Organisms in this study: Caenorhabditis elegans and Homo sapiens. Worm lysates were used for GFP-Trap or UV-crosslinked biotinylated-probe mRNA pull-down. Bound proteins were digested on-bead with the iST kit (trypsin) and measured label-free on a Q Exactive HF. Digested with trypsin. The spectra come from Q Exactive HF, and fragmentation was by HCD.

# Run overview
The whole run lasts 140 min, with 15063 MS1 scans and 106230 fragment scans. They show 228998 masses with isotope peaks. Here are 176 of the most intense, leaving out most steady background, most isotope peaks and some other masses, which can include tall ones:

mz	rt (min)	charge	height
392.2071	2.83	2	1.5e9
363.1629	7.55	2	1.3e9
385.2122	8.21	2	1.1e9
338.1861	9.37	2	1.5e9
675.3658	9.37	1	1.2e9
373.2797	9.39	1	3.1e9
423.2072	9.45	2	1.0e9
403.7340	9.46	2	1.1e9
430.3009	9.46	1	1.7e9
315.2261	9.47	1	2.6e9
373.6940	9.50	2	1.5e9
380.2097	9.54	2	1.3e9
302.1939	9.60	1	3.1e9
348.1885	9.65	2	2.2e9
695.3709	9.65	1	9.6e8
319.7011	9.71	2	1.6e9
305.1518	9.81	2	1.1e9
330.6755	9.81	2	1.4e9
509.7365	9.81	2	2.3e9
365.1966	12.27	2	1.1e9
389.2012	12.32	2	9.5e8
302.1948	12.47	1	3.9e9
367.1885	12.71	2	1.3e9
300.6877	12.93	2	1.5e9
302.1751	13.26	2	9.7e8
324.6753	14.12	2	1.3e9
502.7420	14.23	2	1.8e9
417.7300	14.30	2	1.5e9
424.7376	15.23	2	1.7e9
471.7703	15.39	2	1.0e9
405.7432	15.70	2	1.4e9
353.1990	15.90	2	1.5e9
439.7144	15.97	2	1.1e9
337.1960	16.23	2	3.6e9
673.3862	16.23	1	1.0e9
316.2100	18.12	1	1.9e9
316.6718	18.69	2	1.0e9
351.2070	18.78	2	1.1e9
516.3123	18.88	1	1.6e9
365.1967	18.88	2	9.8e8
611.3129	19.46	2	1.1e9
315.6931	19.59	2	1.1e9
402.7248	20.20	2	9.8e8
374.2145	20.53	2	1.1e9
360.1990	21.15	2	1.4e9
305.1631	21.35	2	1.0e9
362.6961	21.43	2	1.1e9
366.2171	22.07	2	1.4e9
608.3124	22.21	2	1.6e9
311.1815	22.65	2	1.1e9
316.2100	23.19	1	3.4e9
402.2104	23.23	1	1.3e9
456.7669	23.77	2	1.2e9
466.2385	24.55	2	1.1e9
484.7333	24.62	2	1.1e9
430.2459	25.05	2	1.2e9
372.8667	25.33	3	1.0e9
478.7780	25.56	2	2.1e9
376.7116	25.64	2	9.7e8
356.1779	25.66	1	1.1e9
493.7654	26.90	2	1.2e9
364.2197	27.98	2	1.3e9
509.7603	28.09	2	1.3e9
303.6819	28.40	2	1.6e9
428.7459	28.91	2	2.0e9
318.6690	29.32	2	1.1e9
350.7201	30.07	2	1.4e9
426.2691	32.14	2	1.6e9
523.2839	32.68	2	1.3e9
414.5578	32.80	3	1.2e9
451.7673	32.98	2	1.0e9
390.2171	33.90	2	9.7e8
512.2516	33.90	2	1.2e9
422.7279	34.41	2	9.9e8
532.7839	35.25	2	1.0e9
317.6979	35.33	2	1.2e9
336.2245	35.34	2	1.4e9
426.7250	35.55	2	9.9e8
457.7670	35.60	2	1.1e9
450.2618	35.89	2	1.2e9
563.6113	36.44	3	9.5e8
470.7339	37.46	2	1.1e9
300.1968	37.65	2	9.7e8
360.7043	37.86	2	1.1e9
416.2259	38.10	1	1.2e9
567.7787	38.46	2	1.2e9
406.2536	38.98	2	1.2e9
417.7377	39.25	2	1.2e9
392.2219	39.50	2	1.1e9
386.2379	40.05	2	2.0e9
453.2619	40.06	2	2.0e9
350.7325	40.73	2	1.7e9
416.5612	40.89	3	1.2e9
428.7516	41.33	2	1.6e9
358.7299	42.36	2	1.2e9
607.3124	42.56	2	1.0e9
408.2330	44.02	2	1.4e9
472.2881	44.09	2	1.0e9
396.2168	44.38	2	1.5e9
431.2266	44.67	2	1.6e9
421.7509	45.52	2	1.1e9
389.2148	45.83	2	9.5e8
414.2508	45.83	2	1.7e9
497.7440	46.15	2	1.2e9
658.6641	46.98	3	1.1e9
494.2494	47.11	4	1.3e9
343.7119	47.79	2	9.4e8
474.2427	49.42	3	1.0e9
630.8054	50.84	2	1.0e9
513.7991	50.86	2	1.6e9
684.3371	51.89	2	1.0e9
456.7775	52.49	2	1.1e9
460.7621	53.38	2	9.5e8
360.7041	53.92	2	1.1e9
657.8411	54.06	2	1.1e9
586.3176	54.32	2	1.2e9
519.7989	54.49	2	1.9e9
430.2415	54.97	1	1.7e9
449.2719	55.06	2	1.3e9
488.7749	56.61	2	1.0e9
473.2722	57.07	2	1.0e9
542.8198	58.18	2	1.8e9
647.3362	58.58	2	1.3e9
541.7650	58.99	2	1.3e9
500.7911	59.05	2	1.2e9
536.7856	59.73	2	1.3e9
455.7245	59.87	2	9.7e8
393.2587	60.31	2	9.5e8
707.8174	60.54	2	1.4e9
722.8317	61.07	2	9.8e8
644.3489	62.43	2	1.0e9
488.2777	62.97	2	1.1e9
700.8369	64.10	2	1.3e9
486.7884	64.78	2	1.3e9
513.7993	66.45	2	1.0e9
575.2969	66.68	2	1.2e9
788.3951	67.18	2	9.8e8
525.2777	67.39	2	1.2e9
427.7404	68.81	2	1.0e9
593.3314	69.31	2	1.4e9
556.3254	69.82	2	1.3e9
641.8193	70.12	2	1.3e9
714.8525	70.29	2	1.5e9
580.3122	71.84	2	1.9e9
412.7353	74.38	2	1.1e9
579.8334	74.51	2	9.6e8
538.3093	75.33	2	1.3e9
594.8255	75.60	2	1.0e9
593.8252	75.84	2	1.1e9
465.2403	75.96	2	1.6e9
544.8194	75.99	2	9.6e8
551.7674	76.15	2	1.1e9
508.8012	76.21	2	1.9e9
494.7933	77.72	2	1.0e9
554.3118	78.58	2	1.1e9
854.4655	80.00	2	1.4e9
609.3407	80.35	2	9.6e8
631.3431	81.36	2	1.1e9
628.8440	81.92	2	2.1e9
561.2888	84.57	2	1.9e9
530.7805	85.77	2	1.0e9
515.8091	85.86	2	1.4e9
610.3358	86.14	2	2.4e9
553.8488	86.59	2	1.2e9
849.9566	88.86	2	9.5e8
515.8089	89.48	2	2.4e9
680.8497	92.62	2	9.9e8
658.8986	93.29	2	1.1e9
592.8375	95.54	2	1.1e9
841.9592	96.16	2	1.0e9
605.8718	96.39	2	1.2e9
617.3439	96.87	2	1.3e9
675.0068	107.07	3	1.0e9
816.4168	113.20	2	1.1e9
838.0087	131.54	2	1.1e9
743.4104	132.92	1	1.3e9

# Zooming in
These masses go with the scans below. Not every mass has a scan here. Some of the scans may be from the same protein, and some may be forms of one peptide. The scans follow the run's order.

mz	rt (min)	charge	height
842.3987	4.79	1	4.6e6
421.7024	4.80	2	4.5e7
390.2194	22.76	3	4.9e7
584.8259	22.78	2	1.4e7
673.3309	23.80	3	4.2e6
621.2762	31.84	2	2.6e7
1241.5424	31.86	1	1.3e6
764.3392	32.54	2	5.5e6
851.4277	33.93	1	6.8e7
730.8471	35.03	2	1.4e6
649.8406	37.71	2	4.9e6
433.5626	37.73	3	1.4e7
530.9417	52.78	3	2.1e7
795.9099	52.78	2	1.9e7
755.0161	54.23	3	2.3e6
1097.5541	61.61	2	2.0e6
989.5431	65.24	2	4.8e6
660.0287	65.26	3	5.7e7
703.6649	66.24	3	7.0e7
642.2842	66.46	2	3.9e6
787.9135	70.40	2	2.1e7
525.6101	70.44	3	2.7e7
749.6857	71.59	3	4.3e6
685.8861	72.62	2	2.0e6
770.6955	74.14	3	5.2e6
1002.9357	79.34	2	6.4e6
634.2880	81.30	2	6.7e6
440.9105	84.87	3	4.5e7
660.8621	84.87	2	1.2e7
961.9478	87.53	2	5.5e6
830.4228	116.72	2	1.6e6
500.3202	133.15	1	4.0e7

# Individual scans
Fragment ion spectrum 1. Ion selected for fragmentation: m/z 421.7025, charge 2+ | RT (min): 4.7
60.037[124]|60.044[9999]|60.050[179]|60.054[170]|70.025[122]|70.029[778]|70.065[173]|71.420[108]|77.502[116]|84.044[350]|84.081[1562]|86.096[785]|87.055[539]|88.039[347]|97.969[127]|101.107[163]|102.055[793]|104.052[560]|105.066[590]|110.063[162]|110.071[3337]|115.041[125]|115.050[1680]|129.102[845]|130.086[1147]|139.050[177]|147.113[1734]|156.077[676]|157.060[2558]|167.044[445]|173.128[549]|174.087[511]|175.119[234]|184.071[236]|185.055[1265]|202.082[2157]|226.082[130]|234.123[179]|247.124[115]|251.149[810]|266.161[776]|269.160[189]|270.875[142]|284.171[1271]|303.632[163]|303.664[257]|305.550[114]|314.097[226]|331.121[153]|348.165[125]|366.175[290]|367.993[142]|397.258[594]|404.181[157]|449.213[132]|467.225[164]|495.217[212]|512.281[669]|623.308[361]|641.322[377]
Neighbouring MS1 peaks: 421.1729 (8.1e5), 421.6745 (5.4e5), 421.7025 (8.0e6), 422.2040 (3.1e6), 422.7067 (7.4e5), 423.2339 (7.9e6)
Leading candidate: SNEDLHK (confidence 99%)
Protein: Large ribosomal subunit protein uL29m (MRPL47, Q9HD33, Homo sapiens)
Labelled peaks:
147.113 → y(1)
284.171 → y(2)
397.258 → y(3)
512.281 → y(4)
641.322 → y(5)
202.082 → b(2)
331.121 → b(3)
129.102 → y(1)-H2O
130.086 → y(1)-NH3
266.161 → y(2)-H2O
623.308 → y(5)-H2O
184.071 → b(2)-H2O
185.055 → b(2)-NH3
314.097 → b(3)-NH3
60.044 → a(1)
174.087 → a(2)
251.149 → int(LH)
366.175 → int(DLH)
495.217 → int(EDLH)
84.044 → Imm-E-H2O
84.081 → Imm-K-NH3
86.096 → Imm-L/I
87.055 → Imm-N
88.039 → Imm-D
101.107 → Imm-K
102.055 → Imm-E
110.071 → Imm-H

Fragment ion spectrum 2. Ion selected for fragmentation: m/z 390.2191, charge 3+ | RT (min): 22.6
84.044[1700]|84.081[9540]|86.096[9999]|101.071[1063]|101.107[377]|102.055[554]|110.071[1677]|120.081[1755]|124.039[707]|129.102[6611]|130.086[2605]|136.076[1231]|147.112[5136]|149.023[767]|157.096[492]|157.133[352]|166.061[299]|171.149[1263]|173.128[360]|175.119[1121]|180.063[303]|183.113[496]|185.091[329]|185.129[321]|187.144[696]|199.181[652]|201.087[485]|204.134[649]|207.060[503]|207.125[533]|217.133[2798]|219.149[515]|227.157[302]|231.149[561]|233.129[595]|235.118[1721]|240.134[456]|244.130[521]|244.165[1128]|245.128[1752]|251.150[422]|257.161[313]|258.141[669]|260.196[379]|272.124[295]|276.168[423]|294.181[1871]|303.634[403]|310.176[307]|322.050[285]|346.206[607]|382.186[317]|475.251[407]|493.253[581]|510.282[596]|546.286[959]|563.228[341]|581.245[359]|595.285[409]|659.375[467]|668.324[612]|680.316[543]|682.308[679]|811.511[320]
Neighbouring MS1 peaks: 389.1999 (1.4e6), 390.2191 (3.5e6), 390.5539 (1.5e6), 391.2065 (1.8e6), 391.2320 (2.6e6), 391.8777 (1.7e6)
Leading candidate: KFPHLAEAQK (confidence 99%)
Protein: Large ribosomal subunit protein uL29m (MRPL47, Q9HD33, Homo sapiens)
Labelled peaks:
147.112 → y(1)
346.206 → y(3)
475.251 → y(4)
546.286 → y(5)
659.375 → y(6)
276.168 → b(2)
510.282 → b(4)
129.102 → y(1)-H2O
130.086 → y(1)-NH3
257.161 → y(2)-H2O
258.141 → y(2)-NH3
493.253 → b(4)-NH3
101.107 → a(1)
272.124 → int(AEA)
382.186 → int(FPH)
84.044 → Imm-E-H2O
84.081 → Imm-K-NH3
86.096 → Imm-L/I
101.071 → Imm-Q
102.055 → Imm-E
110.071 → Imm-H
120.081 → Imm-F

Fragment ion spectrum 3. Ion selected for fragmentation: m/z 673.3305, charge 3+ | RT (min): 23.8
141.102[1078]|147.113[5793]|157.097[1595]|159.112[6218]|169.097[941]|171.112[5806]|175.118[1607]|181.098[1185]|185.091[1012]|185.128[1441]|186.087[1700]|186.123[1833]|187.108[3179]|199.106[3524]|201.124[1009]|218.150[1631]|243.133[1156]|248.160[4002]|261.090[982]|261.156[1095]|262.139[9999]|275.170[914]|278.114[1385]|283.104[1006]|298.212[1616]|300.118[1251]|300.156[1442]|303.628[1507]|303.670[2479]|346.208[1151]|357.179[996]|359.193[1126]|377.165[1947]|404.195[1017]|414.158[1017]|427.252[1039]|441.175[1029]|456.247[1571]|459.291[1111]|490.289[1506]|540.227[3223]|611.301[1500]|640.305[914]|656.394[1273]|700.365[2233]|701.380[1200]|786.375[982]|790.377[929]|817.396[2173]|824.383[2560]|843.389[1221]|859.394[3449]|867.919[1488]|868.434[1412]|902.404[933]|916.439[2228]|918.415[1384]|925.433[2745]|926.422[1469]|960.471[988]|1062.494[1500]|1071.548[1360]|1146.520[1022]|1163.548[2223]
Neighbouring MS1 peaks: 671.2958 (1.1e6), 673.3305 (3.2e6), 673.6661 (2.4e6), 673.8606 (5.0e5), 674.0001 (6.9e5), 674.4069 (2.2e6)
Leading candidate: VSPTGEK[+57.0215]VTHTGQVYDDK (confidence 70%)
Protein: NADH dehydrogenase [ubiquinone] iron-sulfur protein 6, mitochondrial (NDUFS6, O75380, Homo sapiens), if the peptide is right
Labelled peaks:
147.113 → y(1)
262.139 → y(2)
377.165 → y(3)
540.227 → y(4)
824.383 → y(7)
925.433 → y(8)
1062.494 → y(9)
1163.548 → y(10)
817.396 → y(14)^2
867.919 → y(15)^2
916.439 → y(16)^2
611.301 → y(16)^3
640.305 → y(17)^3
187.108 → b(2)
1146.520 → y(10)-NH3
859.394 → y(15)-NH3^2
169.097 → b(2)-H2O
159.112 → a(2)
157.097 → int(SP-CO)
171.112 → int(PT-CO)
181.098 → int(PT-H2O)
185.091 → int(SP)
186.087 → int(GQ)
199.106 → int(PT)
201.124 → int(VT)

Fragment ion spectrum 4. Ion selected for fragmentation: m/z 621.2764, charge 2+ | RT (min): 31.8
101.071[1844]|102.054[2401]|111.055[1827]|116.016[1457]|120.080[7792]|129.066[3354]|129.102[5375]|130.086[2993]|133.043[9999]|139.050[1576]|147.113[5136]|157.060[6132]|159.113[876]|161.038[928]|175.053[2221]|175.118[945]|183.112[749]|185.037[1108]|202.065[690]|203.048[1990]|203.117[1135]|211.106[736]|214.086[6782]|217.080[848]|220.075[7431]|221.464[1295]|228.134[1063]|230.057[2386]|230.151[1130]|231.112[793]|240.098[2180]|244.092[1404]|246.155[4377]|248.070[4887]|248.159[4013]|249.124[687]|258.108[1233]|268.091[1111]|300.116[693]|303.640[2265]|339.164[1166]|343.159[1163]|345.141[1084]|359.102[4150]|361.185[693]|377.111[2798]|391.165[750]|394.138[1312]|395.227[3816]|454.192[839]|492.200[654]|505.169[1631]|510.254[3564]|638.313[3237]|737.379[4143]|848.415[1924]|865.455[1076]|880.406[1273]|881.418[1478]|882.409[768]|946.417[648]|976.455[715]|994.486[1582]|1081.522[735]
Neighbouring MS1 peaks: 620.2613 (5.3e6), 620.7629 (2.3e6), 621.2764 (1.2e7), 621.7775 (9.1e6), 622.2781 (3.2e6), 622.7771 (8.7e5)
Leading candidate: C[+57.0215]SEQVQDFTK (confidence 99%)
Protein: COX assembly mitochondrial protein homolog (CMC1, Q7Z7K0, Homo sapiens)
Labelled peaks:
147.113 → y(1)
248.159 → y(2)
395.227 → y(3)
510.254 → y(4)
638.313 → y(5)
737.379 → y(6)
994.486 → y(8)
1081.522 → y(9)
248.070 → b(2)
377.111 → b(3)
505.169 → b(4)
129.102 → y(1)-H2O
130.086 → y(1)-NH3
230.151 → y(2)-H2O
848.415 → y(7)-NH3
230.057 → b(2)-H2O
359.102 → b(3)-H2O
133.043 → a(1)
220.075 → a(2)
217.080 → int(SE)
228.134 → int(QV)
231.112 → int(FT-H2O)
240.098 → int(EQ-H2O)
244.092 → int(QD)
249.124 → int(FT)
258.108 → int(EQ)
343.159 → int(VQD)
345.141 → int(SEQ)
101.071 → Imm-Q
102.054 → Imm-E
120.080 → Imm-F

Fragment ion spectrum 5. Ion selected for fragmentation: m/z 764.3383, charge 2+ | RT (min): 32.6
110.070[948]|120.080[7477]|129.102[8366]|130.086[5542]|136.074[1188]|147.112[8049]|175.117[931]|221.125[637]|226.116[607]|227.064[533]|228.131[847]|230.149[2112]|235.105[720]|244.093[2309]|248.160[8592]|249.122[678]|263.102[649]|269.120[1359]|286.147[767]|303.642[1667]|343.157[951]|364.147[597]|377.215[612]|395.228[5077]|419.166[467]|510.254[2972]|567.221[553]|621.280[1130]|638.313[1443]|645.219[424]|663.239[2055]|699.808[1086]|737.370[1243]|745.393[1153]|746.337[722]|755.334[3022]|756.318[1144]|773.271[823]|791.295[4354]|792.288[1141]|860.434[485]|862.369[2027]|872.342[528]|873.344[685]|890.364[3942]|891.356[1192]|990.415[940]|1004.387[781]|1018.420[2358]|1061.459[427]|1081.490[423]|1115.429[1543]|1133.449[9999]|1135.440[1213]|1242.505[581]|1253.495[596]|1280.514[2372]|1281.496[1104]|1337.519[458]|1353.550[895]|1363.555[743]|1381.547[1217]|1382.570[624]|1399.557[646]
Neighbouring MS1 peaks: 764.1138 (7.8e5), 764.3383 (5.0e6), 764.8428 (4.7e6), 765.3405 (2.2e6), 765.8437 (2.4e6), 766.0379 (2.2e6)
Leading candidate: none found

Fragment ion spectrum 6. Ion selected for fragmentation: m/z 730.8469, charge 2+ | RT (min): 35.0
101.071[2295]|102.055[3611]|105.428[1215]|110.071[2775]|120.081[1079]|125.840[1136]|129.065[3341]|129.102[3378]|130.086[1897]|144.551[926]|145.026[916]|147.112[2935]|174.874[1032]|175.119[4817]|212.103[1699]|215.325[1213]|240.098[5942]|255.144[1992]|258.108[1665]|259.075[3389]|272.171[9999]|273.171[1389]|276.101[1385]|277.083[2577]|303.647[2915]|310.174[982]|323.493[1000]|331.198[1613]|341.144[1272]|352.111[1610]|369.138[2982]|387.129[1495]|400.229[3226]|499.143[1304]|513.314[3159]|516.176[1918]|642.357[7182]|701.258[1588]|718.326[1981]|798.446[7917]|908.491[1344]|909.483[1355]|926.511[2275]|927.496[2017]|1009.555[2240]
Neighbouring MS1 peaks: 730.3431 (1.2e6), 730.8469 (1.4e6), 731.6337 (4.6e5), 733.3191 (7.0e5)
Leading candidate: EQEM[+15.9949]QGVELQPR picked at isotope +1 (confidence 99%)
Protein: Pericentrin (PCNT, O95613, Homo sapiens)
Labelled peaks:
175.119 → y(1)
272.171 → y(2)
400.229 → y(3)
513.314 → y(4)
642.357 → y(5)
798.446 → y(7)
926.511 → y(8)
258.108 → b(2)
255.144 → y(2)-NH3
908.491 → y(8)-H2O
909.483 → y(8)-NH3
240.098 → b(2)-H2O
369.138 → b(3)-H2O
516.176 → b(4)-H2O
701.258 → b(6)-H2O
102.055 → a(1)
259.075 → int(EM[+15.9949]-H2O)
276.101 → int(M[+15.9949]Q)
277.083 → int(EM[+15.9949])
101.071 → Imm-Q

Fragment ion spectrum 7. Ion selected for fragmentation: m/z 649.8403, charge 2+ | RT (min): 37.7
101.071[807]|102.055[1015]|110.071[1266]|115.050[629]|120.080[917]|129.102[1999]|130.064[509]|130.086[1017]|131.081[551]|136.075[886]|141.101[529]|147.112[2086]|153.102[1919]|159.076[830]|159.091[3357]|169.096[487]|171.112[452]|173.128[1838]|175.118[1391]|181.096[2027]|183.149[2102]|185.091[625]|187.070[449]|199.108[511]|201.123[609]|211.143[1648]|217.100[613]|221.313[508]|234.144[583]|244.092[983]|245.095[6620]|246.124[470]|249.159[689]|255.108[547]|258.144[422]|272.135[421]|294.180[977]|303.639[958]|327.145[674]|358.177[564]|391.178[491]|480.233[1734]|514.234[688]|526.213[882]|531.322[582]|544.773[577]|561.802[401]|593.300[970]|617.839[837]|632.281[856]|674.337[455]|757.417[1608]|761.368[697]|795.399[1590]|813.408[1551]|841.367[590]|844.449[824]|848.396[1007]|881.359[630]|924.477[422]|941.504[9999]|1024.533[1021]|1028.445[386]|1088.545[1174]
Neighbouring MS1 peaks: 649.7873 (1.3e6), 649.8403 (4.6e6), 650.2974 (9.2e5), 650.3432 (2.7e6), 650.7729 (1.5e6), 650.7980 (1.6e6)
Leading candidate: LPM[+15.9949]PSPERLDK (confidence 99%)
Protein: Large ribosomal subunit protein uL29m (MRPL47, Q9HD33, Homo sapiens)
Labelled peaks:
147.112 → y(1)
531.322 → y(4)
757.417 → y(6)
844.449 → y(7)
941.504 → y(8)
1088.545 → y(9)
544.773 → y(9)^2
593.300 → y(10)^2
211.143 → b(2)
358.177 → b(3)
129.102 → y(1)-H2O
130.086 → y(1)-NH3
1024.533 → y(9)-CH4SO
294.180 → b(3)-CH4SO
183.149 → a(2)
617.839 → precursor-CH4SO^2
102.055 → Imm-E

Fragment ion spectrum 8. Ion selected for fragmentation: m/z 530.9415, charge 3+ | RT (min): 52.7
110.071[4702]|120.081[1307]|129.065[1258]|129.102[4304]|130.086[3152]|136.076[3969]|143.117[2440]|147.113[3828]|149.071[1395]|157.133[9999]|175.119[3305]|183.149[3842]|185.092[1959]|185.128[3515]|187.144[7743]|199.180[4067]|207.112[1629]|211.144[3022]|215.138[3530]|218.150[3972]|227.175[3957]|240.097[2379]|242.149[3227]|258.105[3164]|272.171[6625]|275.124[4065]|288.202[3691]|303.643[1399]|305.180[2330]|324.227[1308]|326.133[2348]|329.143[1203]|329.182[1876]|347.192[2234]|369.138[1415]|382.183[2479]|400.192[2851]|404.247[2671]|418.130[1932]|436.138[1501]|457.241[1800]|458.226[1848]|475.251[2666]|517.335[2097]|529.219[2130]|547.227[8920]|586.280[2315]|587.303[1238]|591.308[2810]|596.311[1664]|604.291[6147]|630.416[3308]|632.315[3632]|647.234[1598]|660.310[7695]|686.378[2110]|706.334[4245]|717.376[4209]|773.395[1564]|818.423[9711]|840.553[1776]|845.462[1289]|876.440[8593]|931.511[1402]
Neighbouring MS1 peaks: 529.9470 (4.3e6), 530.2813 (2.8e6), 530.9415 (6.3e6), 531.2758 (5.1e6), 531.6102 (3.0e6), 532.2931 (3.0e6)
Leading candidate: ERNM[+15.9949]LLTLEQEAK (confidence 99%)
Protein: Large ribosomal subunit protein uL29m (MRPL47, Q9HD33, Homo sapiens)
Labelled peaks:
147.113 → y(1)
218.150 → y(2)
347.192 → y(3)
475.251 → y(4)
604.291 → y(5)
717.376 → y(6)
818.423 → y(7)
931.511 → y(8)
596.311 → y(10)^2
400.192 → b(3)
547.227 → b(4)
660.310 → b(5)
773.395 → b(6)
129.102 → y(1)-H2O
130.086 → y(1)-NH3
329.182 → y(3)-H2O
457.241 → y(4)-H2O
458.226 → y(4)-NH3
586.280 → y(5)-H2O
382.183 → b(3)-H2O
529.219 → b(4)-H2O
632.315 → a(5)
329.143 → int(QEA)

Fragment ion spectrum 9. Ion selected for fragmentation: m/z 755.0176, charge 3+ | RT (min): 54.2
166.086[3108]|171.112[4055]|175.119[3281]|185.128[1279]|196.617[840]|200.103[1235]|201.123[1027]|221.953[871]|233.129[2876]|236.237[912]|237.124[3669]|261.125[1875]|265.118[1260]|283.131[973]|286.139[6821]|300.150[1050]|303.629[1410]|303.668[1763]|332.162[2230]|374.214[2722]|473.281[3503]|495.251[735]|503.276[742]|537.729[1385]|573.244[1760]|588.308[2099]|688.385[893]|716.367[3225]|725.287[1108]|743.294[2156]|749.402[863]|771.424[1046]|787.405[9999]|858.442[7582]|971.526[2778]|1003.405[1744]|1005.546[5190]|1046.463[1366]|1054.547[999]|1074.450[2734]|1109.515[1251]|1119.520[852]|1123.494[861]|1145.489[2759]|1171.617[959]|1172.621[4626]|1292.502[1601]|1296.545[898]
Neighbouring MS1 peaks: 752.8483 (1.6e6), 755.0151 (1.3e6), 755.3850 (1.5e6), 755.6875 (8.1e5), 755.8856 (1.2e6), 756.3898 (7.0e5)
Leading candidate: AD[-18.0106]RDESSPYAAM[+15.9949]LAAQDVAQR (confidence 35%); else ADRD[-18.0106]ESSPYAAM[+15.9949]LAAQDVAQR (confidence 35%); else ADRDES[-18.0106]SPYAAM[+15.9949]LAAQDVAQR (confidence 5%); else ADRDESS[-18.0106]PYAAM[+15.9949]LAAQDVAQR (confidence 5%)
Protein: Small ribosomal subunit protein uS11 (RPS14, P62263, Homo sapiens)
Labelled peaks for the first candidate:
175.119 → y(1)
374.214 → y(3)
473.281 → y(4)
588.308 → y(5)
716.367 → y(6)
787.405 → y(7)
858.442 → y(8)
971.526 → y(9)
743.294 → b(7)
1003.405 → b(9)
1074.450 → b(10)
537.729 → b(10)^2
1145.489 → b(11)
573.244 → b(11)^2
1292.502 → b(12)
725.287 → b(7)-H2O
171.112 → int(VA)
185.128 → int(LA)
200.103 → int(AQ)
233.129 → int(PY-CO)
261.125 → int(PY)
286.139 → int(DVA)
332.162 → int(PYA)

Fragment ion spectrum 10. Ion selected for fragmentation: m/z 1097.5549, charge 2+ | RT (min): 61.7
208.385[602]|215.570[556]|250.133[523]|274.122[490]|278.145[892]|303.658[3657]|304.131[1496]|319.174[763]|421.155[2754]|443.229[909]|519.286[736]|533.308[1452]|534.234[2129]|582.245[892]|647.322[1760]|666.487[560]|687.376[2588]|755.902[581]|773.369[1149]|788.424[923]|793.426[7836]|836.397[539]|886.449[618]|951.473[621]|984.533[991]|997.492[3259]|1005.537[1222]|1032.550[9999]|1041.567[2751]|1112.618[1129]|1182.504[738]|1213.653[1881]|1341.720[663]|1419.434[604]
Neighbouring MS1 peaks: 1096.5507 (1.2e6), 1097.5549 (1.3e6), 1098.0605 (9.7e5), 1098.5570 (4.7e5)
Leading candidate: LSPGSGGPEAQTAGPVTPASISGR (confidence 90%)
Protein: Pericentrin (PCNT, O95613, Homo sapiens)
Labelled peaks:
319.174 → y(3)
519.286 → y(5)
687.376 → y(7)
788.424 → y(8)
984.533 → y(10)
1041.567 → y(11)
1112.618 → y(12)
1213.653 → y(13)
1341.720 → y(14)
997.492 → y(22)^2

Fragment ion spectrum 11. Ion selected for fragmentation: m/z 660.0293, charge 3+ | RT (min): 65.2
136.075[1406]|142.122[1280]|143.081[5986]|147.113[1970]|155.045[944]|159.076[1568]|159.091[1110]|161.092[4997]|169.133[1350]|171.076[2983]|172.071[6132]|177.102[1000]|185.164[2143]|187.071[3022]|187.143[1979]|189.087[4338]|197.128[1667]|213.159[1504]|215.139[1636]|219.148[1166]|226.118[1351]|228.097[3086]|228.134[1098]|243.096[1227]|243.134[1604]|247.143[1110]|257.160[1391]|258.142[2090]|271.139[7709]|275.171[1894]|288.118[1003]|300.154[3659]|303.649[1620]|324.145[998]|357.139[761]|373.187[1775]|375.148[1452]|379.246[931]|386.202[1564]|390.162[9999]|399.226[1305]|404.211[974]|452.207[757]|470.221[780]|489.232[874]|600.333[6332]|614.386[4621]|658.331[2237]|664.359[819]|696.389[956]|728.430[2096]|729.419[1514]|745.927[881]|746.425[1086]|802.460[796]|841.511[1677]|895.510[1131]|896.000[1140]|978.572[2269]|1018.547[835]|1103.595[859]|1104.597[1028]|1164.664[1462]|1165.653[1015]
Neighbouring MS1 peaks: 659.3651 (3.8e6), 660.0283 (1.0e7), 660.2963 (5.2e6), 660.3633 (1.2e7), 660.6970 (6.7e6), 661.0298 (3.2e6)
Leading candidate: STGELVVQWHLKPVEQK (confidence 99%)
Protein: Large ribosomal subunit protein uL30m (MRPL30, Q8TCC3, Homo sapiens)
Labelled peaks:
147.113 → y(1)
275.171 → y(2)
404.211 → y(3)
600.333 → y(5)
728.430 → y(6)
841.511 → y(7)
978.572 → y(8)
1164.664 → y(9)
696.389 → y(11)^2
745.927 → y(12)^2
802.460 → y(13)^2
895.510 → y(15)^2
189.087 → b(2)
375.148 → b(4)
257.160 → y(2)-H2O
258.142 → y(2)-NH3
386.202 → y(3)-H2O
171.076 → b(2)-H2O
228.097 → b(3)-H2O
357.139 → b(4)-H2O
470.221 → b(5)-H2O
161.092 → a(2)
288.118 → int(TGE)
300.154 → int(GEL)
379.246 → int(HLK)
399.226 → int(GELV)
159.091 → Imm-W
746.425 → y(12)^2+i

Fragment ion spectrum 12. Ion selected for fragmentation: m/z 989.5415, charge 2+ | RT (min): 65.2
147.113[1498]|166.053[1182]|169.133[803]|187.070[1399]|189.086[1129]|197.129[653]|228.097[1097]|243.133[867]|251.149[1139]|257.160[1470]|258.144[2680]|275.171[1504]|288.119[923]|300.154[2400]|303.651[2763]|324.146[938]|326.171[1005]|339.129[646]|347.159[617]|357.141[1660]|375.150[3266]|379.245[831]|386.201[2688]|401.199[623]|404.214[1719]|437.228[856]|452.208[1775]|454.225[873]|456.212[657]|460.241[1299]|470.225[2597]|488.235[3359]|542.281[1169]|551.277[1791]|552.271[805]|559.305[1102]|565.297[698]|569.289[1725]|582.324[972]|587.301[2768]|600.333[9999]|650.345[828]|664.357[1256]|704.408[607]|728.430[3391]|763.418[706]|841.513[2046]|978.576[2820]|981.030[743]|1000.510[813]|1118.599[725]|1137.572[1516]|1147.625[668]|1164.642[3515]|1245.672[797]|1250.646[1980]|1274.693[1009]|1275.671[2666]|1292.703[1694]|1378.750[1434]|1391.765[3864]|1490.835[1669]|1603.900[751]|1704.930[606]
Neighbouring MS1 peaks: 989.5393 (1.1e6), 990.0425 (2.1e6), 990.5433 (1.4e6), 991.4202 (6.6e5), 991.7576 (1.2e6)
Same neutral mass as scan 11, at another charge and at about the same time. Recurring here: that scan's y(1), y(2), y(3), y(5), y(6), y(7), y(8) and y(9).
Leading candidate: STGELVVQWHLKPVEQK (confidence 99%)
Protein: Large ribosomal subunit protein uL30m (MRPL30, Q8TCC3, Homo sapiens)
Labelled peaks:
147.113 → y(1)
275.171 → y(2)
404.214 → y(3)
600.333 → y(5)
728.430 → y(6)
841.513 → y(7)
978.576 → y(8)
1164.642 → y(9)
1292.703 → y(10)
1391.765 → y(11)
1490.835 → y(12)
189.086 → b(2)
375.150 → b(4)
488.235 → b(5)
587.301 → b(6)
1000.510 → b(9)
1137.572 → b(10)
569.289 → b(10)^2
1250.646 → b(11)
1378.750 → b(12)
257.160 → y(2)-H2O
258.144 → y(2)-NH3
386.201 → y(3)-H2O
582.324 → y(5)-H2O
1147.625 → y(9)-NH3
1274.693 → y(10)-H2O
1275.671 → y(10)-NH3
228.097 → b(3)-H2O
357.141 → b(4)-H2O
470.225 → b(5)-H2O
460.241 → a(5)
559.305 → a(6)
981.030 → precursor-NH3^2
169.133 → int(PV-CO)
187.070 → int(GE)
197.129 → int(PV)
243.133 → int(EL)
251.149 → int(HL)
288.119 → int(TGE)
300.154 → int(GEL)
324.146 → int(WH)
326.171 → int(PVE)
379.245 → int(HLK)
401.199 → int(TGEL)
437.228 → int(WHL)
454.225 → int(PVEQ)

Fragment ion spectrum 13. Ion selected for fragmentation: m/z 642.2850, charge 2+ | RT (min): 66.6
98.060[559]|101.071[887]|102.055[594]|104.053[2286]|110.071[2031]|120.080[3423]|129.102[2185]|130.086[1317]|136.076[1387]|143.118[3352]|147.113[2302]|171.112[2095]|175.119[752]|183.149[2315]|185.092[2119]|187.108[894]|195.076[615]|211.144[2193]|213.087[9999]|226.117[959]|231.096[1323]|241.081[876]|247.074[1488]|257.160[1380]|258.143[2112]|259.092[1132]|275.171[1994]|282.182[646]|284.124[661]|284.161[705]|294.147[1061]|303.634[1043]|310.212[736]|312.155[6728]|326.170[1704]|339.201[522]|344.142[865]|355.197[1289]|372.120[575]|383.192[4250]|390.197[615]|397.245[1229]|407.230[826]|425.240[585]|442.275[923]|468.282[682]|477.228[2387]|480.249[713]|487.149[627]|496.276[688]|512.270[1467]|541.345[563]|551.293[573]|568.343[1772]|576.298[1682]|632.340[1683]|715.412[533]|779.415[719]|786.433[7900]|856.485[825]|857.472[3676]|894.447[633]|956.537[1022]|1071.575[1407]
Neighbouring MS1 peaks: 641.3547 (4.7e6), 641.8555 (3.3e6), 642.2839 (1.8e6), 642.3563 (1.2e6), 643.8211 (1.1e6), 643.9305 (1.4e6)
Leading candidate: EEMDFPQLM[+15.9949]K (confidence 99%)
Protein: Eukaryotic translation initiation factor 3 subunit D (EIF3D, O15371, Homo sapiens)
Labelled peaks:
147.113 → y(1)
294.147 → y(2)
407.230 → y(3)
632.340 → y(5)
779.415 → y(6)
894.447 → y(7)
259.092 → b(2)
129.102 → y(1)-H2O
130.086 → y(1)-NH3
568.343 → y(5)-CH4SO
715.412 → y(6)-CH4SO
241.081 → b(2)-H2O
372.120 → b(3)-H2O
487.149 → b(4)-H2O
102.055 → a(1)
231.096 → a(2)
101.071 → Imm-Q
104.053 → Imm-M
120.080 → Imm-F

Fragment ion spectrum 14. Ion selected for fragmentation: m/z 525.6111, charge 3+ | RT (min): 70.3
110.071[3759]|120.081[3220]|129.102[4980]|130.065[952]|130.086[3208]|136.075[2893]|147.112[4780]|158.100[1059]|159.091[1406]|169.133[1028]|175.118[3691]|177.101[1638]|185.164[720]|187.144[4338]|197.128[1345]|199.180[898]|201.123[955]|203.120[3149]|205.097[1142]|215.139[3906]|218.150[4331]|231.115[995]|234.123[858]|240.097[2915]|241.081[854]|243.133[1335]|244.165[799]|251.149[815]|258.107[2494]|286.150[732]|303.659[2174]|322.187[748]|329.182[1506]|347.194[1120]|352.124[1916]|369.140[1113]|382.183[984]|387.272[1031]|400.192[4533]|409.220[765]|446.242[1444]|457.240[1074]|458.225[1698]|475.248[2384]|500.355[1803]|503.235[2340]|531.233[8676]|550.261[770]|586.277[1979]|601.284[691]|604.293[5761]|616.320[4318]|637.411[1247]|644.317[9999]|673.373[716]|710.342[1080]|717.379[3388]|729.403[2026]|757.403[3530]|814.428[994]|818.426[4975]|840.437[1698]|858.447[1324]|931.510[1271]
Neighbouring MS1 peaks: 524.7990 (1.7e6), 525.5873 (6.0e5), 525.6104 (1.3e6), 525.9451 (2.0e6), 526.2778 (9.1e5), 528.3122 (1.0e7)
Relative to scan 8, this peptide measures about 15.99 Da lighter. Recurring here: scan 8's y(1), y(2), y(3), y(4), y(5), y(6), y(7) and y(8). Moved by the same mass: that scan's b(4) to 531.233, b(5) to 644.317, b(6) to 757.403.
Leading candidate: ERNMLLTLEQEAK (confidence 99%)
Protein: Large ribosomal subunit protein uL29m (MRPL47, Q9HD33, Homo sapiens)
Labelled peaks:
147.112 → y(1)
218.150 → y(2)
347.194 → y(3)
475.248 → y(4)
604.293 → y(5)
717.379 → y(6)
818.426 → y(7)
931.510 → y(8)
286.150 → b(2)
400.192 → b(3)
531.233 → b(4)
644.317 → b(5)
757.403 → b(6)
858.447 → b(7)
129.102 → y(1)-H2O
130.086 → y(1)-NH3
201.123 → y(2)-NH3
329.182 → y(3)-H2O
457.240 → y(4)-H2O
458.225 → y(4)-NH3
586.277 → y(5)-H2O
382.183 → b(3)-H2O
840.437 → b(7)-H2O
616.320 → a(5)
729.403 → a(6)
187.144 → int(LT-CO)
197.128 → int(LT-H2O)
215.139 → int(LT)
240.097 → int(EQ-H2O)
243.133 → int(LE)
258.107 → int(EQ)

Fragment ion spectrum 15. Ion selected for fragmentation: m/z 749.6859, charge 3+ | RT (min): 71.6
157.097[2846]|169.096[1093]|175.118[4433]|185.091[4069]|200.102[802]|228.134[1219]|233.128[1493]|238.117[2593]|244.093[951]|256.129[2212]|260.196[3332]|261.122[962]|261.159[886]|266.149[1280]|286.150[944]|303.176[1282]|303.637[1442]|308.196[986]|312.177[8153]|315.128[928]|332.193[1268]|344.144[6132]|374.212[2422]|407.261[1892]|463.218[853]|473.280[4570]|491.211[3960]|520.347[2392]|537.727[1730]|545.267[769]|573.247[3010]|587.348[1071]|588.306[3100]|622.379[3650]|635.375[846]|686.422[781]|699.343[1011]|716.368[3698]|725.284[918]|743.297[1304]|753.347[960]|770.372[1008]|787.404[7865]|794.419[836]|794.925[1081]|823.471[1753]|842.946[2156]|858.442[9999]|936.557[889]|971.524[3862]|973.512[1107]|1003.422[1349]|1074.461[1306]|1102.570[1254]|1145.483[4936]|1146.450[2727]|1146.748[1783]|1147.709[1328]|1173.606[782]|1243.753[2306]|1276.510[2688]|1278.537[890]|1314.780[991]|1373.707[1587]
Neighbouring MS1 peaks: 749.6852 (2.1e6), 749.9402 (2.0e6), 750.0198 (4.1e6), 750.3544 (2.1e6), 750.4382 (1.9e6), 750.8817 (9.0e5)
Leading candidate: ADRD[-18.0106]ESSPYAAMLAAQDVAQR (confidence 35%); else AD[-18.0106]RDESSPYAAMLAAQDVAQR (confidence 35%); else ADRDES[-18.0106]SPYAAMLAAQDVAQR (confidence 5%); else ADRDESS[-18.0106]PYAAMLAAQDVAQR (confidence 5%)
Protein: Small ribosomal subunit protein uS11 (RPS14, P62263, Homo sapiens)
Labelled peaks for the first candidate:
175.118 → y(1)
303.176 → y(2)
374.212 → y(3)
473.280 → y(4)
588.306 → y(5)
716.368 → y(6)
787.404 → y(7)
858.442 → y(8)
971.524 → y(9)
1102.570 → y(10)
1173.606 → y(11)
743.297 → b(7)
1003.422 → b(9)
1074.461 → b(10)
537.727 → b(10)^2
1145.483 → b(11)
573.247 → b(11)^2
1276.510 → b(12)
286.150 → y(2)-NH3
699.343 → y(6)-NH3
770.372 → y(7)-NH3
725.284 → b(7)-H2O
157.097 → int(SP-CO)
185.091 → int(SP)
200.102 → int(AQ)
233.128 → int(PY-CO)
244.093 → int(QD)
261.122 → int(PY)
315.128 → int(AQD)

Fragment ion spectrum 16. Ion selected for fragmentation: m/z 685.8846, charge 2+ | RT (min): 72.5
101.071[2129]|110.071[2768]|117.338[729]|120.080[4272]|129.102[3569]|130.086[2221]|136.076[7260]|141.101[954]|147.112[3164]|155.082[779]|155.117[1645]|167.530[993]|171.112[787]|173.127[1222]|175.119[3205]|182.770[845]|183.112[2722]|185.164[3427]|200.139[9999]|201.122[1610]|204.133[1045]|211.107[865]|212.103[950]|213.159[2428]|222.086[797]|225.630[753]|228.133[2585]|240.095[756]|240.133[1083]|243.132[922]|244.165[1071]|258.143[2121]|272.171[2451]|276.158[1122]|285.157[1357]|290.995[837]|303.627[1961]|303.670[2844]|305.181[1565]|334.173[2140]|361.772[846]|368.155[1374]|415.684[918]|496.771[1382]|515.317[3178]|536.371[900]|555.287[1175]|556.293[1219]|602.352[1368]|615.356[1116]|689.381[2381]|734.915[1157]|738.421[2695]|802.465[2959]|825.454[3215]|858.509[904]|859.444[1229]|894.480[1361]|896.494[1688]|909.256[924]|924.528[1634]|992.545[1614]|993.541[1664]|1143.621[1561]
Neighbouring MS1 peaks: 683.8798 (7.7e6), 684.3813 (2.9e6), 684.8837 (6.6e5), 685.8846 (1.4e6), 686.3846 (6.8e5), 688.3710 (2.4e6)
Leading candidate: NIGNGIISSPLTGK (confidence 99%)
Protein: Ubiquitin carboxyl-terminal hydrolase 36 (USP36, Q9P275, Homo sapiens)
Labelled peaks:
147.112 → y(1)
204.133 → y(2)
305.181 → y(3)
515.317 → y(5)
602.352 → y(6)
689.381 → y(7)
802.465 → y(8)
228.133 → b(2)
285.157 → b(3)
129.102 → y(1)-H2O
130.086 → y(1)-NH3
211.107 → b(2)-NH3
200.139 → a(2)

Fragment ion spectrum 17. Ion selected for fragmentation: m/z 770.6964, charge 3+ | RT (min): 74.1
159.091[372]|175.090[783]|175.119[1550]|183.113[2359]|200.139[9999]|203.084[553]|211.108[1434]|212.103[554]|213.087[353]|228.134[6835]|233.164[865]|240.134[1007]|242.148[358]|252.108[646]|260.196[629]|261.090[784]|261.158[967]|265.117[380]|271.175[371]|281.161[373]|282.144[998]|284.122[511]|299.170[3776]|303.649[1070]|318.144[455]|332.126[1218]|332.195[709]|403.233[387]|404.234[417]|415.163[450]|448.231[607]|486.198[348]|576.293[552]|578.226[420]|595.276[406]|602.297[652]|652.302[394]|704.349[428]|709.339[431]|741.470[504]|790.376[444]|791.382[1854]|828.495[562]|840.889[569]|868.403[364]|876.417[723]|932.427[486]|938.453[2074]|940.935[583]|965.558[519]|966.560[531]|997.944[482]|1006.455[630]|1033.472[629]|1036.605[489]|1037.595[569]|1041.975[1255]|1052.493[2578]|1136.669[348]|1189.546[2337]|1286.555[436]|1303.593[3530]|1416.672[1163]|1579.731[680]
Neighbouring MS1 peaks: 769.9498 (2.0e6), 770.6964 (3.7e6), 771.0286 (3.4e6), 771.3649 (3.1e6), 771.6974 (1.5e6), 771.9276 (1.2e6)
Leading candidate: NLAMEATYINHNFSQQC[+57.0215]LR (confidence 99%)
Protein: Eukaryotic translation initiation factor 3 subunit D (EIF3D, O15371, Homo sapiens)
Labelled peaks:
175.119 → y(1)
448.231 → y(3)
576.293 → y(4)
704.349 → y(5)
791.382 → y(6)
938.453 → y(7)
1052.493 → y(8)
1189.546 → y(9)
595.276 → y(9)^2
1303.593 → y(10)
652.302 → y(10)^2
1416.672 → y(11)
1579.731 → y(12)
790.376 → y(12)^2
840.889 → y(13)^2
876.417 → y(14)^2
940.935 → y(15)^2
1006.455 → y(16)^2
1041.975 → y(17)^2
228.134 → b(2)
299.170 → b(3)
1286.555 → y(10)-NH3
932.427 → y(15)-NH3^2
997.944 → y(16)-NH3^2
1033.472 → y(17)-NH3^2
211.108 → b(2)-NH3
281.161 → b(3)-H2O
282.144 → b(3)-NH3
200.139 → a(2)
271.175 → a(3)
175.090 → int(AM-CO)
203.084 → int(AM)
252.108 → int(NH)
261.090 → int(ME)
265.117 → int(TY)
332.126 → int(AME)

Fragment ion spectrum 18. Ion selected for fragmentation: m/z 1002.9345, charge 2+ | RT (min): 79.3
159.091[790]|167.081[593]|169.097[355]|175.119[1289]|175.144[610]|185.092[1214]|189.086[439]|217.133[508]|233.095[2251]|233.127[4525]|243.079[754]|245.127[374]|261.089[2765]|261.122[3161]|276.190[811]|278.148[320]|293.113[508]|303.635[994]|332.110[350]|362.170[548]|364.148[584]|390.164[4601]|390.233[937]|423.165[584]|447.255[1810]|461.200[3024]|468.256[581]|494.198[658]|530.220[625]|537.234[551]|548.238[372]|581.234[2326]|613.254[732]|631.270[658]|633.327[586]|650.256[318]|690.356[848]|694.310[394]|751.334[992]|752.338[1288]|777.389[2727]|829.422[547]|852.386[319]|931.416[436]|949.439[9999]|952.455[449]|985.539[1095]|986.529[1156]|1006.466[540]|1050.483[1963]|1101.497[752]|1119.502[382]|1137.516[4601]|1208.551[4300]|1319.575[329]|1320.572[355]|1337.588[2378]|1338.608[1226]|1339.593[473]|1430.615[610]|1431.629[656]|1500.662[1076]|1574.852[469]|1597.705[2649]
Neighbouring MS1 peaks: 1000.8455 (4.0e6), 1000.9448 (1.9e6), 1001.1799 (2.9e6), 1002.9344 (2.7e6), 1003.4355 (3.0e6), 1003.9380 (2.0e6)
Leading candidate: no reliable match

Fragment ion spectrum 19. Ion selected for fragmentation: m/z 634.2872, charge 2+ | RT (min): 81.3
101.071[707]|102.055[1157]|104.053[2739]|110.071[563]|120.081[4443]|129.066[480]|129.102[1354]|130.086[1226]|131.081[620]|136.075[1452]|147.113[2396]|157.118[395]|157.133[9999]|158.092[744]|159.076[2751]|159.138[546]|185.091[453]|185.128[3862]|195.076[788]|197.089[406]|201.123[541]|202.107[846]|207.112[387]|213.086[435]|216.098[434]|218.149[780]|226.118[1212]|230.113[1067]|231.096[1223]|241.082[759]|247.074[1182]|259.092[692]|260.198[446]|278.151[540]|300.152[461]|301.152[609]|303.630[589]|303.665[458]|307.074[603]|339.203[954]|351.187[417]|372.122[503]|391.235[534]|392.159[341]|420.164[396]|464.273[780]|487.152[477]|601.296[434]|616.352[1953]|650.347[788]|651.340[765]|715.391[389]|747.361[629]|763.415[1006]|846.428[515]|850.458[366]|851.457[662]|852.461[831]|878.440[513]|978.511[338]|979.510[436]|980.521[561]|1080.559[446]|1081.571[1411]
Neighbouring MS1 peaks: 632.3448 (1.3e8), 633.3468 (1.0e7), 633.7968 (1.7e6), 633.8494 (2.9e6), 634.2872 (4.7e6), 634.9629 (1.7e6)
Against scan 13, this peptide measures about 16.00 Da lighter. Shared peaks include that scan's b(2) and y(1). Shifted by that mass: scan 13's y(2) to 278.151, y(3) to 391.235, y(5) to 616.352, y(6) to 763.415, y(7) to 878.440.
Leading candidate: EEMDFPQLMK (confidence 99%)
Protein: Eukaryotic translation initiation factor 3 subunit D (EIF3D, O15371, Homo sapiens)
Labelled peaks:
147.113 → y(1)
278.151 → y(2)
391.235 → y(3)
616.352 → y(5)
763.415 → y(6)
878.440 → y(7)
259.092 → b(2)
129.102 → y(1)-H2O
130.086 → y(1)-NH3
241.082 → b(2)-H2O
372.122 → b(3)-H2O
487.152 → b(4)-H2O
102.055 → a(1)
231.096 → a(2)
339.203 → int(PQL)
101.071 → Imm-Q
104.053 → Imm-M
120.081 → Imm-F

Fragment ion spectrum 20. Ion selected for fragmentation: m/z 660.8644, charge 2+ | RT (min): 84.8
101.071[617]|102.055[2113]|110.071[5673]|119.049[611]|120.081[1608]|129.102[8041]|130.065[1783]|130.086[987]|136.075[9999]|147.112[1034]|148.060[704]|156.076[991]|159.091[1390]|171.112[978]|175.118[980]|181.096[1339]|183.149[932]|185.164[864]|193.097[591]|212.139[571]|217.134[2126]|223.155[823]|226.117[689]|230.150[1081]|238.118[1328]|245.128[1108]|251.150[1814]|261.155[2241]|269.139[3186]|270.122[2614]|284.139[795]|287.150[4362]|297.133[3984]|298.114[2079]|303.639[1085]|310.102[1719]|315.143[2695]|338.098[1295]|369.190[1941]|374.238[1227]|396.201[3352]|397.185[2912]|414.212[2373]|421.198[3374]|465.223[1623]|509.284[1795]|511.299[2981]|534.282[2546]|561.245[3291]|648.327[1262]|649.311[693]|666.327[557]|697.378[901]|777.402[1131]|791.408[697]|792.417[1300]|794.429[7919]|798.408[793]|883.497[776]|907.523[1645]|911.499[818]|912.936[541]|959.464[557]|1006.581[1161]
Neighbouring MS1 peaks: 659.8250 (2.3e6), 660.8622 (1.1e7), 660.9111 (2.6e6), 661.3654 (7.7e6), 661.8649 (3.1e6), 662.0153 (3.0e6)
Leading candidate: QWVIPWHLNK (confidence 99%)
Protein: Large ribosomal subunit protein uL29m (MRPL47, Q9HD33, Homo sapiens)
Labelled peaks:
147.112 → y(1)
261.155 → y(2)
374.238 → y(3)
511.299 → y(4)
697.378 → y(5)
794.429 → y(6)
1006.581 → y(8)
315.143 → b(2)
414.212 → b(3)
129.102 → y(1)-H2O
130.086 → y(1)-NH3
777.402 → y(6)-NH3
297.133 → b(2)-H2O
298.114 → b(2)-NH3
396.201 → b(3)-H2O
397.185 → b(3)-NH3
509.284 → b(4)-H2O
792.417 → b(6)-H2O
101.071 → a(1)
287.150 → a(2)
223.155 → int(HL-CO)
251.150 → int(HL)
284.139 → int(PW)
421.198 → int(PWH)
534.282 → int(IPWH)
648.327 → int(PWHLN)
110.071 → Imm-H
159.091 → Imm-W

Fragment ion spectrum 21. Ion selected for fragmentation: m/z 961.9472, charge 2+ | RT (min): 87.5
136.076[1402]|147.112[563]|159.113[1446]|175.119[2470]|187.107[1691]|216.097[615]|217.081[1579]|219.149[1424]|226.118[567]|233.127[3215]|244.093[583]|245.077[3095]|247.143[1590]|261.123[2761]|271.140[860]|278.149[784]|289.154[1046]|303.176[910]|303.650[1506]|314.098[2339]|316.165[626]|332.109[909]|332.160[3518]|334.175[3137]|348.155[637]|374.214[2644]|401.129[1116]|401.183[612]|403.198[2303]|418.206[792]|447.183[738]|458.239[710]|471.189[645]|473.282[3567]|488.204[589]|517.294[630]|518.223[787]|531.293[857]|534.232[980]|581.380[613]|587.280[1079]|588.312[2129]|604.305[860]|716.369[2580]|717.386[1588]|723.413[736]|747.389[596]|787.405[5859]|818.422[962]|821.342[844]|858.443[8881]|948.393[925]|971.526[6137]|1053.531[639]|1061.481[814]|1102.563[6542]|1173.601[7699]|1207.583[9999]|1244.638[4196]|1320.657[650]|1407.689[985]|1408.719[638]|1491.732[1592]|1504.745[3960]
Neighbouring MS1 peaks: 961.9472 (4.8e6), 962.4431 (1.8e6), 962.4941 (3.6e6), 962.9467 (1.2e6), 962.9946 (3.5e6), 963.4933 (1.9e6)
Leading candidate: DESSPYAAMLAAQDVAQR (confidence 99%)
Protein: Small ribosomal subunit protein uS11 (RPS14, P62263, Homo sapiens)
Labelled peaks:
175.119 → y(1)
303.176 → y(2)
374.214 → y(3)
473.282 → y(4)
588.312 → y(5)
716.369 → y(6)
787.405 → y(7)
858.443 → y(8)
971.526 → y(9)
1102.563 → y(10)
1173.601 → y(11)
1244.638 → y(12)
1504.745 → y(14)
245.077 → b(2)
332.109 → b(3)
314.098 → b(3)-H2O
401.129 → b(4)-H2O
217.081 → a(2)
216.097 → int(QD-CO)
233.127 → int(PY-CO)
244.093 → int(QD)
261.123 → int(PY)
271.140 → int(AAQ)
332.160 → int(PYA)
348.155 → int(SPY)
403.198 → int(PYAA)
136.076 → Imm-Y

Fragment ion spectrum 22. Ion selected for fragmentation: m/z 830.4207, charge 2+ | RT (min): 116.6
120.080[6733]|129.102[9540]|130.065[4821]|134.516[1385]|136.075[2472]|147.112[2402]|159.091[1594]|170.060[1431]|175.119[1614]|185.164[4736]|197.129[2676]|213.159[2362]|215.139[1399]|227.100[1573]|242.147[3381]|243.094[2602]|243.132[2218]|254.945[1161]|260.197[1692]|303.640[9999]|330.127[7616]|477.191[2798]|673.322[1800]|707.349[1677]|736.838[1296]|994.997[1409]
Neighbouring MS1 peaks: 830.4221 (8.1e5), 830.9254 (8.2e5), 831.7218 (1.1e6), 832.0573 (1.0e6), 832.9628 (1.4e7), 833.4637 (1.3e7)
Leading candidate: not identified

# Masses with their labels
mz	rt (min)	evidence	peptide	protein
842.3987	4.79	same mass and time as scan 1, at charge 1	SNEDLHK	MRPL47
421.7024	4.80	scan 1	SNEDLHK	MRPL47
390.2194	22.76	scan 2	KFPHLAEAQK	MRPL47
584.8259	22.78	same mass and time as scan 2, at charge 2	KFPHLAEAQK	MRPL47
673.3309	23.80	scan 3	VSPTGEK[+57.0215]VTHTGQVYDDK (uncertain)	NDUFS6, if the peptide is right
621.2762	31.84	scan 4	C[+57.0215]SEQVQDFTK	CMC1
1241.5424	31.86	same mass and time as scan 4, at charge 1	C[+57.0215]SEQVQDFTK	CMC1
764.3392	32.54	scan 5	unknown	-
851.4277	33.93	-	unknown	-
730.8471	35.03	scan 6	EQEM[+15.9949]QGVELQPR picked at isotope +1	PCNT
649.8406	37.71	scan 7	LPM[+15.9949]PSPERLDK	MRPL47
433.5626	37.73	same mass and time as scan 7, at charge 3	LPM[+15.9949]PSPERLDK	MRPL47
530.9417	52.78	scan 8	ERNM[+15.9949]LLTLEQEAK	MRPL47
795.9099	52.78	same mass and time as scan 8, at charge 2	ERNM[+15.9949]LLTLEQEAK	MRPL47
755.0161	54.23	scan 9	AD[-18.0106]RDESSPYAAM[+15.9949]LAAQDVAQR (site uncertain)	RPS14
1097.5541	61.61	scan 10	LSPGSGGPEAQTAGPVTPASISGR	PCNT
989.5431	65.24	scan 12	STGELVVQWHLKPVEQK	MRPL30
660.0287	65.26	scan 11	STGELVVQWHLKPVEQK	MRPL30
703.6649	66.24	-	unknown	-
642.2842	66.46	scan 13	EEMDFPQLM[+15.9949]K	EIF3D
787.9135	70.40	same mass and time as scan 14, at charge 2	ERNMLLTLEQEAK	MRPL47
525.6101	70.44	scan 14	ERNMLLTLEQEAK	MRPL47
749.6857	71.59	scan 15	ADRD[-18.0106]ESSPYAAMLAAQDVAQR (site uncertain)	RPS14
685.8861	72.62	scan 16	NIGNGIISSPLTGK	USP36
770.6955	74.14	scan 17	NLAMEATYINHNFSQQC[+57.0215]LR	EIF3D
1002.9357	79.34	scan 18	unknown	-
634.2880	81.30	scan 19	EEMDFPQLMK	EIF3D
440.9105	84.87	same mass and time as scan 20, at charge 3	QWVIPWHLNK	MRPL47
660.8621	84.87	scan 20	QWVIPWHLNK	MRPL47
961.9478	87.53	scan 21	DESSPYAAMLAAQDVAQR	RPS14
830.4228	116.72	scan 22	unknown	-
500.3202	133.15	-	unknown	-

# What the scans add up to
- Scans 1, 2, 7, 8, 14 and 20: 5 peptides of Large ribosomal subunit protein uL29m (MRPL47, Q9HD33, Homo sapiens). These scans cover residues 94-100, 108-120, 124-134, 183-192 and 237-246 of its 250 residues.
- Scans 6 and 10: 2 peptides of Pericentrin (PCNT, O95613, Homo sapiens). These scans cover residues 2351-2374 and 2464-2475 of its 3336 residues.
- Scans 9, 15 and 21: 2 peptides of Small ribosomal subunit protein uS11 (RPS14, P62263, Homo sapiens). These scans cover residues 64-84 of its 151 residues.
- Scans 13, 17 and 19: 2 peptides of Eukaryotic translation initiation factor 3 subunit D (EIF3D, O15371, Homo sapiens). These scans cover residues 172-181 and 311-329 of its 548 residues.